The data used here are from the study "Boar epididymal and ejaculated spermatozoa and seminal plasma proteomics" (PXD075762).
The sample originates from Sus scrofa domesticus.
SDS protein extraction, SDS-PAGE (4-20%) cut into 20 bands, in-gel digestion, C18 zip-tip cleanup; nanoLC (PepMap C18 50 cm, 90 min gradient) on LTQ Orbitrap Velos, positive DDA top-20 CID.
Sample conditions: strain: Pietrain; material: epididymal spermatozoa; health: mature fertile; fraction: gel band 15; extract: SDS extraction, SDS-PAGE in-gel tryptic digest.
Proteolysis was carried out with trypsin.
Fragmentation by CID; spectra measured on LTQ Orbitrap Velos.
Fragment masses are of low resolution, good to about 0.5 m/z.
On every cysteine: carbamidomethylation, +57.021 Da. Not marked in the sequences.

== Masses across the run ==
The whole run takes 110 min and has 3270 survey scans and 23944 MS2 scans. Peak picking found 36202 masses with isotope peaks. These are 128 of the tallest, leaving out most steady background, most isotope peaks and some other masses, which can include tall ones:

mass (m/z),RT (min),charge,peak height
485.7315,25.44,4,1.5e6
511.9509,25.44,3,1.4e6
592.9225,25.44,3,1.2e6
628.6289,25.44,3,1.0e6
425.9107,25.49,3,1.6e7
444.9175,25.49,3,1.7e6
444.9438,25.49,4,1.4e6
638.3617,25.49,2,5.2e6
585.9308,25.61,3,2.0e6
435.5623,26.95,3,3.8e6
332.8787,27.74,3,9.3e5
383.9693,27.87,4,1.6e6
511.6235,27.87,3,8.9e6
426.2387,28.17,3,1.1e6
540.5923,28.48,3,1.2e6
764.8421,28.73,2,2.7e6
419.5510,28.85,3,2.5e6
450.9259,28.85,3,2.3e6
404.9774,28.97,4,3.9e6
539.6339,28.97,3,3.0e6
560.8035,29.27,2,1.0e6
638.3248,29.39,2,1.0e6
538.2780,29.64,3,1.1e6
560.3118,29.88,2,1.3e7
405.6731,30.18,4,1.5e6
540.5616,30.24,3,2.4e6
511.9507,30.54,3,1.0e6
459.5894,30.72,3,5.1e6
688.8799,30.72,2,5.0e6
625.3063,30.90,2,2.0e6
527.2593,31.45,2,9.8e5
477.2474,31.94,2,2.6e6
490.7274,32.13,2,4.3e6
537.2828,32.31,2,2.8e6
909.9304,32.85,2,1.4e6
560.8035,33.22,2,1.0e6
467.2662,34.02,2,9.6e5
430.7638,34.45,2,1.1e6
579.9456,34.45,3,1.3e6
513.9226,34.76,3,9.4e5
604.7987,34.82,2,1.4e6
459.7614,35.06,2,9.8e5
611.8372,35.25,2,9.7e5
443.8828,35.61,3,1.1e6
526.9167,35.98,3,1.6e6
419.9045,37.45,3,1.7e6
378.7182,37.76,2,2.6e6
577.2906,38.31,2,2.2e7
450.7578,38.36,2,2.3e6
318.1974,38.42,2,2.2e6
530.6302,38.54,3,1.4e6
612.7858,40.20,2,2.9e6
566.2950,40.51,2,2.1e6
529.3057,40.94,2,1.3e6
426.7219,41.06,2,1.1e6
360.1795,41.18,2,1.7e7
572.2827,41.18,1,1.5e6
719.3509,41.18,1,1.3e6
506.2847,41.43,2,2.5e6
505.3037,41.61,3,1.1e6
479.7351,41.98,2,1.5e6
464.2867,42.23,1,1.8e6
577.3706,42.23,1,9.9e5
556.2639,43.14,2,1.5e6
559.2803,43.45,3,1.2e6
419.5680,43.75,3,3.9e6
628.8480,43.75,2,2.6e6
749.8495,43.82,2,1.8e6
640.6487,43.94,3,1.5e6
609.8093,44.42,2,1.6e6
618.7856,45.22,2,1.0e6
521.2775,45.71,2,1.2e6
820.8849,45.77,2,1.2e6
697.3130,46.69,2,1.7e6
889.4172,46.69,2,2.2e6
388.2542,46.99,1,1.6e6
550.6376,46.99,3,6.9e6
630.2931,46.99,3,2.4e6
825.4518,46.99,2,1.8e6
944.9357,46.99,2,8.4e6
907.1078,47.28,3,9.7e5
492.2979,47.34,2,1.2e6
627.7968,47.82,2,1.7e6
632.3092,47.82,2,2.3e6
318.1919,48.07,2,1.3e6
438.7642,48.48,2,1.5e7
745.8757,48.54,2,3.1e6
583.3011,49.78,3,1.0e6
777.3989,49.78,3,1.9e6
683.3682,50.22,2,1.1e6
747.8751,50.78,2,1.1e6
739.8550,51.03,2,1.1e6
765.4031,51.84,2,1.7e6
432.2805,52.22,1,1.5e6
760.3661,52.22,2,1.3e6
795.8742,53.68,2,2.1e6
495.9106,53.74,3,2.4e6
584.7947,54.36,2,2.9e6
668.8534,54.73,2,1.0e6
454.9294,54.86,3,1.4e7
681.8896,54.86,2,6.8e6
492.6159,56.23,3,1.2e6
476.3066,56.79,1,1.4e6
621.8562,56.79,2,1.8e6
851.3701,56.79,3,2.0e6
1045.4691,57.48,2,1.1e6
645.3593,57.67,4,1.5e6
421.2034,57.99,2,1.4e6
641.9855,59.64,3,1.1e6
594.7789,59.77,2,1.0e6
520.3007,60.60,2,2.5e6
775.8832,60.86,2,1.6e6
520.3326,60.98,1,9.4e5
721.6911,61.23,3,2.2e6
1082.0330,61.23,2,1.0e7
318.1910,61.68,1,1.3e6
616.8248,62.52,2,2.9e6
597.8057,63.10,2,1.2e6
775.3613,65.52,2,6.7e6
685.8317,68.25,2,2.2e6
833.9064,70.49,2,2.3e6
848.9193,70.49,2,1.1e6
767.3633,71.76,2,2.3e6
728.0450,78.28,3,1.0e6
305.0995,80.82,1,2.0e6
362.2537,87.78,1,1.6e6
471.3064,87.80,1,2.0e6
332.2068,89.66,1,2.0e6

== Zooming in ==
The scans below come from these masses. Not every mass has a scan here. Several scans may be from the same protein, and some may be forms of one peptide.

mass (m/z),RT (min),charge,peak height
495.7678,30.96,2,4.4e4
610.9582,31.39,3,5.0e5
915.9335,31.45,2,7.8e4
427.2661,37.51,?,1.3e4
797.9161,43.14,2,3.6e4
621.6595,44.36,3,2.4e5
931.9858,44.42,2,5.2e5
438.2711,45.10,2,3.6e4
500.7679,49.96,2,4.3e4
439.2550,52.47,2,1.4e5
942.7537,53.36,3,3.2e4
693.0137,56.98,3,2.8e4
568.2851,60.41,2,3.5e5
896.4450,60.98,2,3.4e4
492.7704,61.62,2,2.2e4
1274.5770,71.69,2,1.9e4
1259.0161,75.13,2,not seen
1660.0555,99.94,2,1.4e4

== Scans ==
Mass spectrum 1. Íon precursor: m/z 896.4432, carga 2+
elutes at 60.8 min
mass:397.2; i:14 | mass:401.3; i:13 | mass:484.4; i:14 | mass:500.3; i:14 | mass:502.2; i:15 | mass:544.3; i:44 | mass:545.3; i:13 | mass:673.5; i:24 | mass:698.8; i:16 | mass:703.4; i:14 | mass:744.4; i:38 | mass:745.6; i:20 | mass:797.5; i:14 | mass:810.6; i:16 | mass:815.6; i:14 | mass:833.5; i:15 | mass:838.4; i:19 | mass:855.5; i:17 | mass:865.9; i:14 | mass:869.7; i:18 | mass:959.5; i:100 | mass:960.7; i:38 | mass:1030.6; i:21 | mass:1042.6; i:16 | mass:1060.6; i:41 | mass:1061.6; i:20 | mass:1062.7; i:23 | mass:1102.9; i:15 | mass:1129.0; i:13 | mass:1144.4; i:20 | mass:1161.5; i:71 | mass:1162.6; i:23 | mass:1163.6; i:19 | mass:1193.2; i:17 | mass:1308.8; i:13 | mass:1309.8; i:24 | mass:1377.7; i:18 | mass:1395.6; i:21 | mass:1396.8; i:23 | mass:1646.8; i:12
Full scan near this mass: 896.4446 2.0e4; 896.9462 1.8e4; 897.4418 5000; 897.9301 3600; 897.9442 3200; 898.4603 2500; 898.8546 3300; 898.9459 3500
Proposed sequence: LAVLSFTTGGTAEM(ox)YSK
Est. probability: 0.99
Source protein: Ribosyldihydronicotinamide dehydrogenase [quinone] (A0A480SMN7)
Explained peaks:
| m/z | ion |
|---|---|
| 959.5 | y9 |
| 1161.5 | y11 |
| 544.3 | y4 |
| 1060.6 | y10 |
| 960.7 | y9 isotope |
| 744.4 | y6 |
| 673.5 | y5 |
| 1162.6 | y11 isotope |
| 1396.8 | y13 isotope |
| 1395.6 | y13 |
| 1030.6 | b11-18 |
| 1144.4 | y11-17 |
| 1061.6 | y10 isotope |
| 1377.7 | b14-18 |
| 1042.6 | y10-18 |
| 833.5 | b8 |
| 397.2 | y3 or b4 |
| 484.4 | b5 |
| 545.3 | y4 isotope |
| 1308.8 | y12 |

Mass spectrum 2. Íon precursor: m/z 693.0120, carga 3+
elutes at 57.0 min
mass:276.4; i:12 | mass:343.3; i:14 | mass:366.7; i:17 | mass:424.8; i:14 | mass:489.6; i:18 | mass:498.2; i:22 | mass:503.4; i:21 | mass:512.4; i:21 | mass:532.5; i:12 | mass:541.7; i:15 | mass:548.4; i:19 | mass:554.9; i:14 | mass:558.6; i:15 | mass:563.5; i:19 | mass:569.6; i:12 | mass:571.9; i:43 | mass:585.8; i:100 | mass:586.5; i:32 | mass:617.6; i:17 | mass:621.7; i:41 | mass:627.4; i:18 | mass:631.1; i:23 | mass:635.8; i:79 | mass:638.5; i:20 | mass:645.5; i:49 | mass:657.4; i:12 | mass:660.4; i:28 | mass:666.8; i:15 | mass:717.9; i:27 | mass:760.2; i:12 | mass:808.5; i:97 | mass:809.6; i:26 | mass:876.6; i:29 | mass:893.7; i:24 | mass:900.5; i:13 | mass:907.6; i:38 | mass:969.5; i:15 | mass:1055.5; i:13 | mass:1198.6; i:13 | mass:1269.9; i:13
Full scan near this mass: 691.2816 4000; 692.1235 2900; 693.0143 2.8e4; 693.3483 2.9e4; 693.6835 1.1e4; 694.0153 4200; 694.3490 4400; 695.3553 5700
Proposed sequence: SGFHRYQFFVYLQQEK
Est. probability: 0.99
Source protein: Phosphatidylethanolamine binding protein 4 (PEBP4, A0A4X1VEI0)
Explained peaks:
| m/z | ion |
|---|---|
| 585.8 | b9(2+) |
| 808.5 | y6 |
| 645.5 | y5 |
| 907.6 | y7 |
| 876.6 | b7 |
| 809.6 | y6 isotope |
| 893.7 | y13(2+) |
| 512.4 | b8(2+) |
| 503.4 | b8-18(2+) |
| 1269.9 | b10 |
| 276.4 | y2 |
| 532.5 | y4 |

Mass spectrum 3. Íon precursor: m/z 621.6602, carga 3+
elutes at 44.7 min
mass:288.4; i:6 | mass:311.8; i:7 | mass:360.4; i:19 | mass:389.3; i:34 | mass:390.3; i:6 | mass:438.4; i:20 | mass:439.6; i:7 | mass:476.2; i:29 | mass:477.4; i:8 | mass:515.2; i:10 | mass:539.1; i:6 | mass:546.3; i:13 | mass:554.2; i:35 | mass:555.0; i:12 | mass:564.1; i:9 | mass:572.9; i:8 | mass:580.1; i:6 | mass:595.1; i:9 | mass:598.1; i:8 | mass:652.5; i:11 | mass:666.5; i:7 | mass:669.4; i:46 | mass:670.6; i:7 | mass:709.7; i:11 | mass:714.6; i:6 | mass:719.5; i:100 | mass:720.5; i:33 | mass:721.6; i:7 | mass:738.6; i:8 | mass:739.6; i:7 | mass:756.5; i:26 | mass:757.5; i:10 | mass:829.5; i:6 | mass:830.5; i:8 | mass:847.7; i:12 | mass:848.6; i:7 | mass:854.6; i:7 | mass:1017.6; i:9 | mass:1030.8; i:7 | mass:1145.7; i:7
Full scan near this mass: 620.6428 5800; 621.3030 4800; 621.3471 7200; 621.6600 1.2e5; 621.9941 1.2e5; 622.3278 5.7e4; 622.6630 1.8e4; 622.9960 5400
Proposed sequence: IQGQELSPYQPPSPPPK
Est. probability: 0.90
Source protein: Phosphatidylethanolamine binding protein 4 (PEBP4, A0A4X1VEI0)
Explained peaks:
| m/z | ion |
|---|---|
| 719.5 | y7 |
| 669.4 | b6 |
| 554.2 | y10(2+) |
| 720.5 | y7 isotope |
| 756.5 | b7 |
| 438.4 | y4 |
| 360.4 | y7(2+) |
| 652.5 | b6-17 |
| 757.5 | b7 isotope |
| 564.1 | b10-18(2+) |
| 598.1 | y11(2+) |
| 830.5 | y8-17 |
| 572.9 | b10(2+) |
| 439.6 | y4 isotope |
| 311.8 | y6(2+) |
| 670.6 | b6 isotope |
| 829.5 | y8-18 |

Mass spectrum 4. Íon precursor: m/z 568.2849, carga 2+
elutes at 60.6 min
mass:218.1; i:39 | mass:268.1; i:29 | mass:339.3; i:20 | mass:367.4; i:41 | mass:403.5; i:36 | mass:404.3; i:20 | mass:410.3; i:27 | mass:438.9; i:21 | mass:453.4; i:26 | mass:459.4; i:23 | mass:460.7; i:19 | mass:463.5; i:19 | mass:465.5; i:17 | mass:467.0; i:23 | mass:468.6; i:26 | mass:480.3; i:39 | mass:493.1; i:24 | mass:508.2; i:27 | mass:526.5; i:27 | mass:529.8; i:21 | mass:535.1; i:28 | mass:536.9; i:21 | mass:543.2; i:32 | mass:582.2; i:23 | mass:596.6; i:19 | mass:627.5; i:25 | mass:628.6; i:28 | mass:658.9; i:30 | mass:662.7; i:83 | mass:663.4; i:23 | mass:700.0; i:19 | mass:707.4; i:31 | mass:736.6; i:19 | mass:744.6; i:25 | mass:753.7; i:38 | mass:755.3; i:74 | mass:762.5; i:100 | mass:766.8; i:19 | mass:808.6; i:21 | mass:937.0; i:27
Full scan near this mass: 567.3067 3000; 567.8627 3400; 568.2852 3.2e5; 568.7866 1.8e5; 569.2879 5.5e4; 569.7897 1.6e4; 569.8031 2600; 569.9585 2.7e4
Proposed sequence: not identified

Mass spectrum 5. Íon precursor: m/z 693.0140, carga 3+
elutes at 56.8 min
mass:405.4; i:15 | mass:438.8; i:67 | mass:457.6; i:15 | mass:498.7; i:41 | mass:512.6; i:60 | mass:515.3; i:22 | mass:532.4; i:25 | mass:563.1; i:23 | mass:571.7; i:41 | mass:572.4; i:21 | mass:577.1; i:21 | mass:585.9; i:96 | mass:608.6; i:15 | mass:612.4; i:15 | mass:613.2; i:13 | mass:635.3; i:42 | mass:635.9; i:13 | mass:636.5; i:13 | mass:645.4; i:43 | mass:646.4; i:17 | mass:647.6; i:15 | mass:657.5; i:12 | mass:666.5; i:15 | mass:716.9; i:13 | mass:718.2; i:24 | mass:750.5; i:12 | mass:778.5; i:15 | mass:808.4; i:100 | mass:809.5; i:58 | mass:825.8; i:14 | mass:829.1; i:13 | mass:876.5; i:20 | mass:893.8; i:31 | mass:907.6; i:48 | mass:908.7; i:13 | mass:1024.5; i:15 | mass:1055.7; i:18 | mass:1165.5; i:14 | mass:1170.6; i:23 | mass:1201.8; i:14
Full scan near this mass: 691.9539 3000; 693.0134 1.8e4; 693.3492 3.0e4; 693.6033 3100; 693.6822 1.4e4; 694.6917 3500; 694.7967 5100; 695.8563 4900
Same precursor as scan 2 and at about the same time. The peaks in common include scan 2's b7, b8(2+), b9(2+), y4, y5, y6, y7 and y13(2+).
Proposed sequence: SGFHRYQFFVYLQQEK
Est. probability: 0.90
Source protein: Phosphatidylethanolamine binding protein 4 (PEBP4, A0A4X1VEI0)
Explained peaks:
| m/z | ion |
|---|---|
| 808.4 | y6 |
| 585.9 | b9(2+) |
| 438.8 | b7(2+) |
| 512.6 | b8(2+) |
| 809.5 | y6 isotope |
| 907.6 | y7 |
| 645.4 | y5 |
| 635.3 | b10(2+) |
| 893.8 | y13(2+) |
| 532.4 | y4 |
| 1170.6 | b9 |
| 515.3 | y4-17 |
| 577.1 | b9-18(2+) |
| 876.5 | b7 |
| 646.4 | y5 isotope |
| 1201.8 | y9 |
| 716.9 | b11(2+) |
| 908.7 | y7 isotope |

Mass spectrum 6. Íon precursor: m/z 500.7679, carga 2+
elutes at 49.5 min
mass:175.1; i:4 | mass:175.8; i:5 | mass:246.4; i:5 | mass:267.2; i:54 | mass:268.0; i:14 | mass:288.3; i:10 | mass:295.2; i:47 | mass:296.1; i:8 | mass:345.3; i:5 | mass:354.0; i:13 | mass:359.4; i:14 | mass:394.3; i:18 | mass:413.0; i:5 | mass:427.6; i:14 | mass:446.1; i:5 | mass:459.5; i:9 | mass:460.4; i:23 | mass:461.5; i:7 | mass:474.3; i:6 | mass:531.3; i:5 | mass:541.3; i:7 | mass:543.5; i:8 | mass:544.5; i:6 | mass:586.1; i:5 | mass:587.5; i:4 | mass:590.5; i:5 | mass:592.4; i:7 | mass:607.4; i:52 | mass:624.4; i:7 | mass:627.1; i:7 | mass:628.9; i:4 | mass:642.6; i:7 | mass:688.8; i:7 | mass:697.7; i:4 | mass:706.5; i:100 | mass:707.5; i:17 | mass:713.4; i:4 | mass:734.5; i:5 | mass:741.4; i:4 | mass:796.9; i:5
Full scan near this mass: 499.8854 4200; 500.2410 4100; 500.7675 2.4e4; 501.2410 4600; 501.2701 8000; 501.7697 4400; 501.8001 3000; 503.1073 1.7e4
Proposed sequence: FFVM(ox)TALR
Est. probability: 0.99
Source protein: Tricarboxylate transport protein, mitochondrial (A0A480LR40)
Explained peaks:
| m/z | ion |
|---|---|
| 706.5 | y6 |
| 267.2 | a2 |
| 607.4 | y5 |
| 295.2 | b2 |
| 460.4 | y4 |
| 394.3 | b3 |
| 707.5 | y6 isotope |
| 359.4 | y3 |
| 427.6 | y7(2+) |
| 354.0 | y6(2+) |
| 288.3 | y2 |
| 541.3 | b4 |
| 624.4 | b5-18 |
| 461.5 | y4 isotope |
| 590.5 | y5-17 |
| 175.1 | y1 |
| 713.4 | b6 |

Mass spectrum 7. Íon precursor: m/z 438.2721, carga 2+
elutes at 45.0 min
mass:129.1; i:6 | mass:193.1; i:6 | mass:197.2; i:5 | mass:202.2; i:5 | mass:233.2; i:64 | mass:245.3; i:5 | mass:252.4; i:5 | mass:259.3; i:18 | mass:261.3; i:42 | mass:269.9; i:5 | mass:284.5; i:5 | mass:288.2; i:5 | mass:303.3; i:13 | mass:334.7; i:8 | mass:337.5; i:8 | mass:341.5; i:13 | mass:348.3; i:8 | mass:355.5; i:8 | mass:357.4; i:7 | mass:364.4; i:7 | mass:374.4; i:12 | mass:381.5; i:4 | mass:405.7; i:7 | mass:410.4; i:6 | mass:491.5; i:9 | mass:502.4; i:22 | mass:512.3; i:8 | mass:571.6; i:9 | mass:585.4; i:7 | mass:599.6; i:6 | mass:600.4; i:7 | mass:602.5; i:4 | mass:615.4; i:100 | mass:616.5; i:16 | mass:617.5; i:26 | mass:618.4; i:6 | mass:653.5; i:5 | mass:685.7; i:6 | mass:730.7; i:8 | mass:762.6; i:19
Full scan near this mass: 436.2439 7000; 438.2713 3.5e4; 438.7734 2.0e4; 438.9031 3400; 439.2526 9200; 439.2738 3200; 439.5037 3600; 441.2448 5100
Proposed sequence: M(ox)ILKLLE
Est. probability: 0.70
Source protein: Cullin-associated and neddylation-dissociated 1 (CAND1, A0A0B8RT59), if the peptide is right
Explained peaks:
| m/z | ion |
|---|---|
| 615.4 | y5 |
| 233.2 | a2 |
| 261.3 | y2 or b2 |
| 502.4 | y4 or b4 |
| 616.5 | y5 isotope |
| 374.4 | y3 or b3 |

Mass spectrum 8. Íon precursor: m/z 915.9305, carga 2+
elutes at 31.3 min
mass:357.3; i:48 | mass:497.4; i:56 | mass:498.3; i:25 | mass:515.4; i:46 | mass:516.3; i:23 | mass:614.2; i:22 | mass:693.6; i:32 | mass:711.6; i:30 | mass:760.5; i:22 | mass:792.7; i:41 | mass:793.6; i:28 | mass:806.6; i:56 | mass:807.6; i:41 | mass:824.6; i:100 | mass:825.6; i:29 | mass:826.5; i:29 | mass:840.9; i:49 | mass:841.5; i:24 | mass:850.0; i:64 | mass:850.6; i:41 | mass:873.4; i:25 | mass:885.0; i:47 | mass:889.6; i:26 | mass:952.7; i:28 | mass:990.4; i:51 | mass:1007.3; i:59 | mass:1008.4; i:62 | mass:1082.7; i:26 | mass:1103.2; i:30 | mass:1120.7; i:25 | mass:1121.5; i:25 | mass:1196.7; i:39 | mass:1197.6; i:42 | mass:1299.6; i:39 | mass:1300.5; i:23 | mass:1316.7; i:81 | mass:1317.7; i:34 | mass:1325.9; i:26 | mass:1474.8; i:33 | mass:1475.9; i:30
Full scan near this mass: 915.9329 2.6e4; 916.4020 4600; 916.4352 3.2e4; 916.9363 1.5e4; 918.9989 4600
Proposed sequence: KLDGTPVIKEDEEEDN
Est. probability: 0.99
Source protein: Dynein axonemal light chain 1 (DNAL1, A0A8D1DST7)
Explained peaks:
| m/z | ion |
|---|---|
| 824.6 | b8 |
| 1316.7 | y11 |
| 850.0 | b15(2+) |
| 1007.3 | y8 |
| 806.6 | b8-18 |
| 497.4 | b5-18 |
| 357.3 | b3 |
| 515.4 | b5 |
| 792.7 | b14(2+) |
| 1196.7 | b11 |
| 1317.7 | y11 isotope |
| 1474.8 | y13 |
| 1475.9 | y13 isotope |
| 711.6 | b7 |
| 825.6 | b8 isotope |
| 952.7 | b9 |
| 1325.9 | b12 |
| 1120.7 | y9 |

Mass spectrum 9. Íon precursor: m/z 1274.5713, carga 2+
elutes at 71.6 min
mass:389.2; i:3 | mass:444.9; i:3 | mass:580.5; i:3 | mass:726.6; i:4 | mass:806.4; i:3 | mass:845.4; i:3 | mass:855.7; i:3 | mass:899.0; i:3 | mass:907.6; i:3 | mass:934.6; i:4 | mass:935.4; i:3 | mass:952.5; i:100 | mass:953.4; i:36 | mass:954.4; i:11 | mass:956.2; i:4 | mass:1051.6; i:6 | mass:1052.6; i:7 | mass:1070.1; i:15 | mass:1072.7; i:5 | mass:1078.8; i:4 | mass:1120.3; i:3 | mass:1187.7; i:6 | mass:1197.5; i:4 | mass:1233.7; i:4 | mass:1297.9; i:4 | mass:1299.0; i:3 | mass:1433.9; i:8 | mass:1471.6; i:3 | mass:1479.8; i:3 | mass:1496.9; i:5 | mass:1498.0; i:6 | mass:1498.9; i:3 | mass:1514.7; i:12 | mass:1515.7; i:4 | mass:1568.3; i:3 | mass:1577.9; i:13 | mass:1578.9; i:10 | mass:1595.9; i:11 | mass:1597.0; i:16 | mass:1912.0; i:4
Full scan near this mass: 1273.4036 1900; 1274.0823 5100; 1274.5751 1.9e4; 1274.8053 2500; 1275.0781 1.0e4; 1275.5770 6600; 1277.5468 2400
Proposed sequence: VFYPELGNLGCM(ox)VVPECNNYR isolated at M+1
Est. probability: 0.25
Could also be: VFYPELGN(deam)LGCM(ox)VVPECNNYR - 0.25; VFYPELGNLGCM(ox)VVPECN(deam)NYR - 0.20; VFYPELGNLGCM(ox)VVPECNN(deam)YR - 0.15
Source protein: Phosphatidylethanolamine binding protein 4 (PEBP4, A0A4X1VEI0)
Explained peaks, assuming the first:
| m/z | ion |
|---|---|
| 952.5 | y7 |
| 953.4 | y7 isotope |
| 1577.9 | b14-18 |
| 1514.7 | y12 |
| 1595.9 | b14 |
| 1051.6 | y8 |
| 1072.7 | b10-18 |
| 1496.9 | b13 |
| 726.6 | y5 |
| 1515.7 | y12 isotope |
| 934.6 | y7-18 |
| 1912.0 | y16 |
| 1233.7 | b11-17 |
| 1479.8 | b13-17 |
| 806.4 | b7 |

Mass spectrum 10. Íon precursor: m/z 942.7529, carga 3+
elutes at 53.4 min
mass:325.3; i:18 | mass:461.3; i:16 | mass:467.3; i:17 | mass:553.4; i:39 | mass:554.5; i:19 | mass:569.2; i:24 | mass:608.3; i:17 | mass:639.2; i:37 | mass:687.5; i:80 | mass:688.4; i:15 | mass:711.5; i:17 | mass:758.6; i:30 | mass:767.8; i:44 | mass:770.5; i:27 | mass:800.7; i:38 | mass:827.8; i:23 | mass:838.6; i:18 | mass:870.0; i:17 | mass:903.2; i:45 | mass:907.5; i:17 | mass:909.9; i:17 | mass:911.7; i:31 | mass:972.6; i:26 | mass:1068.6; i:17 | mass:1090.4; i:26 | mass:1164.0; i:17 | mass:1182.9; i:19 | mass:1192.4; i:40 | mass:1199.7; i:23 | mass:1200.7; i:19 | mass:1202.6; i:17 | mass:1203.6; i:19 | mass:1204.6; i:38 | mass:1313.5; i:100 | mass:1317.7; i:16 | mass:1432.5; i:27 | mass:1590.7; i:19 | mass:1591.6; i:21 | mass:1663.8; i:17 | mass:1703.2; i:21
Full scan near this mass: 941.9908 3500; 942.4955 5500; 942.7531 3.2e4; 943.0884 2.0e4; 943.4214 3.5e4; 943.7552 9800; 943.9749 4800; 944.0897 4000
Proposed sequence: none found

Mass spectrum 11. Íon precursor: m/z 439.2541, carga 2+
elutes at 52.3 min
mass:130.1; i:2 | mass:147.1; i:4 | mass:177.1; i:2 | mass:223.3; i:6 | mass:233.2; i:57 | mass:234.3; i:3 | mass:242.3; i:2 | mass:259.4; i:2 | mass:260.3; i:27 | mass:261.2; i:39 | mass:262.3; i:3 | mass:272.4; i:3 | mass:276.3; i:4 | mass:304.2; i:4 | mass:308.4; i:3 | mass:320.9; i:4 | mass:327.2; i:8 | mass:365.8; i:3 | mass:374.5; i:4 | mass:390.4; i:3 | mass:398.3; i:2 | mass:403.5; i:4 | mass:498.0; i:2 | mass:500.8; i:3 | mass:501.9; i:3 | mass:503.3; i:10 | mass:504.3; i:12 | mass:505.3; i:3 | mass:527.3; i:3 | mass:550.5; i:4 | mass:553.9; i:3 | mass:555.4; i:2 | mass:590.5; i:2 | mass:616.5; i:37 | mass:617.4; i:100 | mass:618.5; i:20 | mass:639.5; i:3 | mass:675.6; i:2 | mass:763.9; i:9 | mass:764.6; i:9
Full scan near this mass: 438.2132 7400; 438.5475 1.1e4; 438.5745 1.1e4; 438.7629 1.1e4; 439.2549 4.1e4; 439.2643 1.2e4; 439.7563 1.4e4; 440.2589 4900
Proposed sequence: IMKMLNK
Est. probability: 0.95
Source protein: G-protein coupled receptors family 1 profile domain-containing protein (A0A8D1UWZ9)
Explained peaks:
| m/z | ion |
|---|---|
| 617.4 | b5 |
| 261.2 | y2 |
| 616.5 | y5-17 |
| 618.5 | b5 isotope |
| 504.3 | b4 |
| 764.6 | y6 |
| 147.1 | y1 |
| 130.1 | y1-17 |

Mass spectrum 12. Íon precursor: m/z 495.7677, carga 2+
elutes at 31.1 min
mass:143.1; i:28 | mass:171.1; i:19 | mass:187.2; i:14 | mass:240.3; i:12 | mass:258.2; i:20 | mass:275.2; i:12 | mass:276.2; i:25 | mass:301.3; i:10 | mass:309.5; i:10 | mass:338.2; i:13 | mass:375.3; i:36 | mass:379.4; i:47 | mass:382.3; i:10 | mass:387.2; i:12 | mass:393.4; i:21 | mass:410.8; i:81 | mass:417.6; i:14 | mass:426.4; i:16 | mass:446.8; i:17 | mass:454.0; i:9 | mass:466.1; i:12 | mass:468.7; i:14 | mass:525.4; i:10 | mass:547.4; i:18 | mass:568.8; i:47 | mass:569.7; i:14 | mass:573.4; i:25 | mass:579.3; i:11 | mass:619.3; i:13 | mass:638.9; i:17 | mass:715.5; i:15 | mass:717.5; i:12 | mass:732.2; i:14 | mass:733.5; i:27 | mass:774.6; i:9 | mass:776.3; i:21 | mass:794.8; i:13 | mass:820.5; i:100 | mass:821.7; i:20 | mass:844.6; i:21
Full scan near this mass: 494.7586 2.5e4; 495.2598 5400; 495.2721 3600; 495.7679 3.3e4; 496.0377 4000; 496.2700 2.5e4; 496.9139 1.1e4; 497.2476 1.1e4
Proposed sequence: GISCVVVEK
Est. probability: 0.99
Source protein: Isobutyryl-CoA dehydrogenase, mitochondrial (ACAD8, A0A8D1AWR9)
Explained peaks:
| m/z | ion |
|---|---|
| 820.5 | y7 |
| 410.8 | y7(2+) |
| 375.3 | y3 |
| 143.1 | a2 |
| 733.5 | y6 |
| 573.4 | y5 |
| 276.2 | y2 |
| 844.6 | b8 |
| 258.2 | b3 |
| 171.1 | b2 |
| 715.5 | b7 |
| 240.3 | b3-18 |

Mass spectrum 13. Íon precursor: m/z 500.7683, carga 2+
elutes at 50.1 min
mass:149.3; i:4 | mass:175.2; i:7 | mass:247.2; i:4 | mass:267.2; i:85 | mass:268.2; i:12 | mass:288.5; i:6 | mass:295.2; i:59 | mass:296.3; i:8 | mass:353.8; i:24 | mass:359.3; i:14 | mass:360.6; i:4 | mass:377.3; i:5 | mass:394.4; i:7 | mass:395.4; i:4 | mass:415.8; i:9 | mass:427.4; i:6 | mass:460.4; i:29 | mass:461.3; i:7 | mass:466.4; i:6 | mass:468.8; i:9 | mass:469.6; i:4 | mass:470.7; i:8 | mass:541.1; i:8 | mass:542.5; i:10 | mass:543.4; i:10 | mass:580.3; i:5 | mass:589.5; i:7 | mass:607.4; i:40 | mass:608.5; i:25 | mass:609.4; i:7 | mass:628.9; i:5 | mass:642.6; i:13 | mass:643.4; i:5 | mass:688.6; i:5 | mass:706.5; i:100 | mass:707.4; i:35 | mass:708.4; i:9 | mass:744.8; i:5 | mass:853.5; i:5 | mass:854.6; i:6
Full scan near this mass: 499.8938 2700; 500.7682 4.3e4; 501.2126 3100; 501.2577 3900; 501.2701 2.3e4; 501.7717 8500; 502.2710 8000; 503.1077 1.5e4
Same precursor as scan 6. Recurring here: scan 6's b3, y1, y3, y4, y5, y6, y6(2+) and y7(2+).
Proposed sequence: FFVM(ox)TALR
Est. probability: 0.99
Source protein: Tricarboxylate transport protein, mitochondrial (A0A480LR40)
Explained peaks:
| m/z | ion |
|---|---|
| 706.5 | y6 |
| 267.2 | a2 |
| 295.2 | b2 |
| 607.4 | y5 |
| 707.4 | y6 isotope |
| 460.4 | y4 |
| 353.8 | y6(2+) |
| 359.3 | y3 |
| 461.3 | y4 isotope |
| 175.2 | y1 |
| 394.4 | b3 |
| 589.5 | y5-18 |
| 427.4 | y7(2+) |
| 688.6 | y6-18 |
| 377.3 | b3-17 |
| 853.5 | y7 |

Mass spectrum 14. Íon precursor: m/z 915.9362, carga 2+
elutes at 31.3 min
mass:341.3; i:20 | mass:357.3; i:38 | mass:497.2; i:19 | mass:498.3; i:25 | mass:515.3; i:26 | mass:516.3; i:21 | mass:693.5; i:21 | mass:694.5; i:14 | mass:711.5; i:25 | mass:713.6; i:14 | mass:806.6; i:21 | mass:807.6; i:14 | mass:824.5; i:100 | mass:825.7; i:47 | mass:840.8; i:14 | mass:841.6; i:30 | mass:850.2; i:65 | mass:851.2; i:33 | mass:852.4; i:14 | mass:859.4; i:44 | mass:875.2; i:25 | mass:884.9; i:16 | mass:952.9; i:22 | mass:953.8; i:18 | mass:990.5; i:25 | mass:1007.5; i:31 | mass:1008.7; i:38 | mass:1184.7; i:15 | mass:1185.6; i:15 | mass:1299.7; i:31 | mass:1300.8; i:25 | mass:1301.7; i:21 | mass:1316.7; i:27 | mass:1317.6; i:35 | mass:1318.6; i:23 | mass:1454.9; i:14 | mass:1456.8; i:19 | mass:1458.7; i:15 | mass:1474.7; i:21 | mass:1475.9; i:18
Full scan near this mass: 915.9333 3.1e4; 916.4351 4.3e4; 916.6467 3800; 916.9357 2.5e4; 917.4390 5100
Same precursor as scan 8 and at about the same time. The peaks in common include that scan's b3, b5, b7, b8, b15(2+), y8, y11 and y13.
Proposed sequence: KLDGTPVIKEDEEEDN
Est. probability: 0.99
Source protein: Dynein axonemal light chain 1 (DNAL1, A0A8D1DST7)
Explained peaks:
| m/z | ion |
|---|---|
| 824.5 | b8 |
| 850.2 | b15(2+) |
| 825.7 | b8 isotope |
| 357.3 | b3 |
| 1007.5 | y8 |
| 1299.7 | y11-17 |
| 1316.7 | y11 |
| 515.3 | b5 |
| 990.5 | y8-17 |
| 1300.8 | y11-17 isotope |
| 498.3 | b5-17 |
| 711.5 | b7 |
| 1474.7 | y13 |
| 693.5 | b7-18 |
| 806.6 | b8-18 |
| 1456.8 | y13-18 |
| 1475.9 | y13 isotope |
| 1454.9 | b13 |

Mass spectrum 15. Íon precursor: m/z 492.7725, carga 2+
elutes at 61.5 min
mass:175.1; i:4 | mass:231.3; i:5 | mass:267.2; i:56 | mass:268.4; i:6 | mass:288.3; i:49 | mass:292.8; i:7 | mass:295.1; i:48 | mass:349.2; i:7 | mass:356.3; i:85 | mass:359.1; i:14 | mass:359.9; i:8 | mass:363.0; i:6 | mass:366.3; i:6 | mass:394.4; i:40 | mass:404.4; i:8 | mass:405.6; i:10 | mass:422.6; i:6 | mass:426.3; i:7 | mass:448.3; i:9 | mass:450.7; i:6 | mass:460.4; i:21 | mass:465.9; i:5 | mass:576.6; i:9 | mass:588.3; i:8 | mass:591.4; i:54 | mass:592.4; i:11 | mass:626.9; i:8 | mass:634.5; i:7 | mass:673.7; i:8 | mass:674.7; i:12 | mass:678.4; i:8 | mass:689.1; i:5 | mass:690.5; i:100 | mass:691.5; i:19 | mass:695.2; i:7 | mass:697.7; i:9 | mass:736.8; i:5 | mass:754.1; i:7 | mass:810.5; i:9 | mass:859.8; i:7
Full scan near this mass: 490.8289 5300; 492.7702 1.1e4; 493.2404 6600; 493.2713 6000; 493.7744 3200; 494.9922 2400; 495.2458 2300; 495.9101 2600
Against scan 6, this peptide measures about 15.99 Da lighter. Recurring here: that scan's b2, b3, y1, y2, y3 and y4. Shifted by that mass: scan 6's y5 to 591.4, y6 to 690.5.
Proposed sequence: FFVMTALR
Est. probability: 0.99
Source protein: Tricarboxylate transport protein, mitochondrial (A0A480LR40)
Explained peaks:
| m/z | ion |
|---|---|
| 690.5 | y6 |
| 267.2 | a2 |
| 591.4 | y5 |
| 288.3 | y2 |
| 295.1 | b2 |
| 394.4 | b3 |
| 460.4 | y4 |
| 691.5 | y6 isotope |
| 359.1 | y3 |
| 592.4 | y5 isotope |
| 810.5 | b7 |
| 366.3 | a3 |
| 175.1 | y1 |

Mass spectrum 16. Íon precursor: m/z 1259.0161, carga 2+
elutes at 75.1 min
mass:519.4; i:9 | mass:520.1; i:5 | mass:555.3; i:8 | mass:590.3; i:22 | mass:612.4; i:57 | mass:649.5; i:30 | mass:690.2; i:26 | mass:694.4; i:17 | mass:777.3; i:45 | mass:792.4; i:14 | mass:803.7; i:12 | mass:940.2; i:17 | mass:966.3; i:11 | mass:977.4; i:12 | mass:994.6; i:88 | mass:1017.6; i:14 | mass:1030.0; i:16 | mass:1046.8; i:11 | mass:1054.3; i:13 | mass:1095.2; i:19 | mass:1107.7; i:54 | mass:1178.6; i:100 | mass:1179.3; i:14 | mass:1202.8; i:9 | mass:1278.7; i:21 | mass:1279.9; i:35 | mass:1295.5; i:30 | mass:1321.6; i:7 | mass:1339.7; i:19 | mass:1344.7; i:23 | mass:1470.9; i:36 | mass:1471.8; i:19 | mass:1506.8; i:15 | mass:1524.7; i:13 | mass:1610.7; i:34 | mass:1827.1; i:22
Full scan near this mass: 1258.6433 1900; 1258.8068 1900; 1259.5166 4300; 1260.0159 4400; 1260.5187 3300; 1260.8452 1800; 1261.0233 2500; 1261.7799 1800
Proposed sequence: DEEDSDPCVYEALSDSDAVLCK
Est. probability: 0.90
Source protein: Phosphatidylethanolamine binding protein 4 (PEBP4, A0A4X1VEI0)
Explained peaks:
| m/z | ion |
|---|---|
| 1178.6 | y11 |
| 994.6 | y9 |
| 1107.7 | y10 |
| 1470.9 | y13 |
| 1610.7 | b14 |
| 1827.1 | y16 |
| 1471.8 | y13 isotope |
| 1339.7 | b11 |
| 792.4 | y7 |
| 977.4 | y9-17 |
| 519.4 | y4 |
| 1321.6 | b11-18 |

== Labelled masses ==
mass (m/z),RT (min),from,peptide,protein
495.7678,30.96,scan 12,GISCVVVEK,ACAD8
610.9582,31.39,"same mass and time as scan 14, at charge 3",KLDGTPVIKEDEEEDN,DNAL1
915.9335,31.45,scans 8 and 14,KLDGTPVIKEDEEEDN,DNAL1
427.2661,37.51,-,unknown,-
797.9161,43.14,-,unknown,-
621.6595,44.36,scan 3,IQGQELSPYQPPSPPPK,PEBP4
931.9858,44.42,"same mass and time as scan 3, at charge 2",IQGQELSPYQPPSPPPK,PEBP4
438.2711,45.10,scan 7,M(ox)ILKLLE (uncertain),"CAND1, if the peptide is right"
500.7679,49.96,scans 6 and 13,FFVM(ox)TALR,"Tricarboxylate transport protein, mitochondrial (A0A480LR40)"
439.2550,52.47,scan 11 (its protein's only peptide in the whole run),IMKMLNK,G-protein coupled receptors family 1 profile domain-containing protein (A0A8D1UWZ9) (rests on one peptide)
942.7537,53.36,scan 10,unknown,-
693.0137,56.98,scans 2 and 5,SGFHRYQFFVYLQQEK,PEBP4
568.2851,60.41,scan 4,unknown,-
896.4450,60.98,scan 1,LAVLSFTTGGTAEM(ox)YSK,Ribosyldihydronicotinamide dehydrogenase [quinone] (A0A480SMN7)
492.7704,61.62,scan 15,FFVMTALR,"Tricarboxylate transport protein, mitochondrial (A0A480LR40)"
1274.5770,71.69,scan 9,VFYPELGNLGCM(ox)VVPECNNYR isolated at M+1 (modification uncertain),PEBP4
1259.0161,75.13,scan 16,DEEDSDPCVYEALSDSDAVLCK,PEBP4
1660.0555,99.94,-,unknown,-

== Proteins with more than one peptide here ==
- Scans 2, 3, 5, 9 and 16: 4 peptides of Phosphatidylethanolamine binding protein 4 (PEBP4, A0A4X1VEI0). These scans cover residues 111-132, 136-156 and 216-248 of its 310 residues.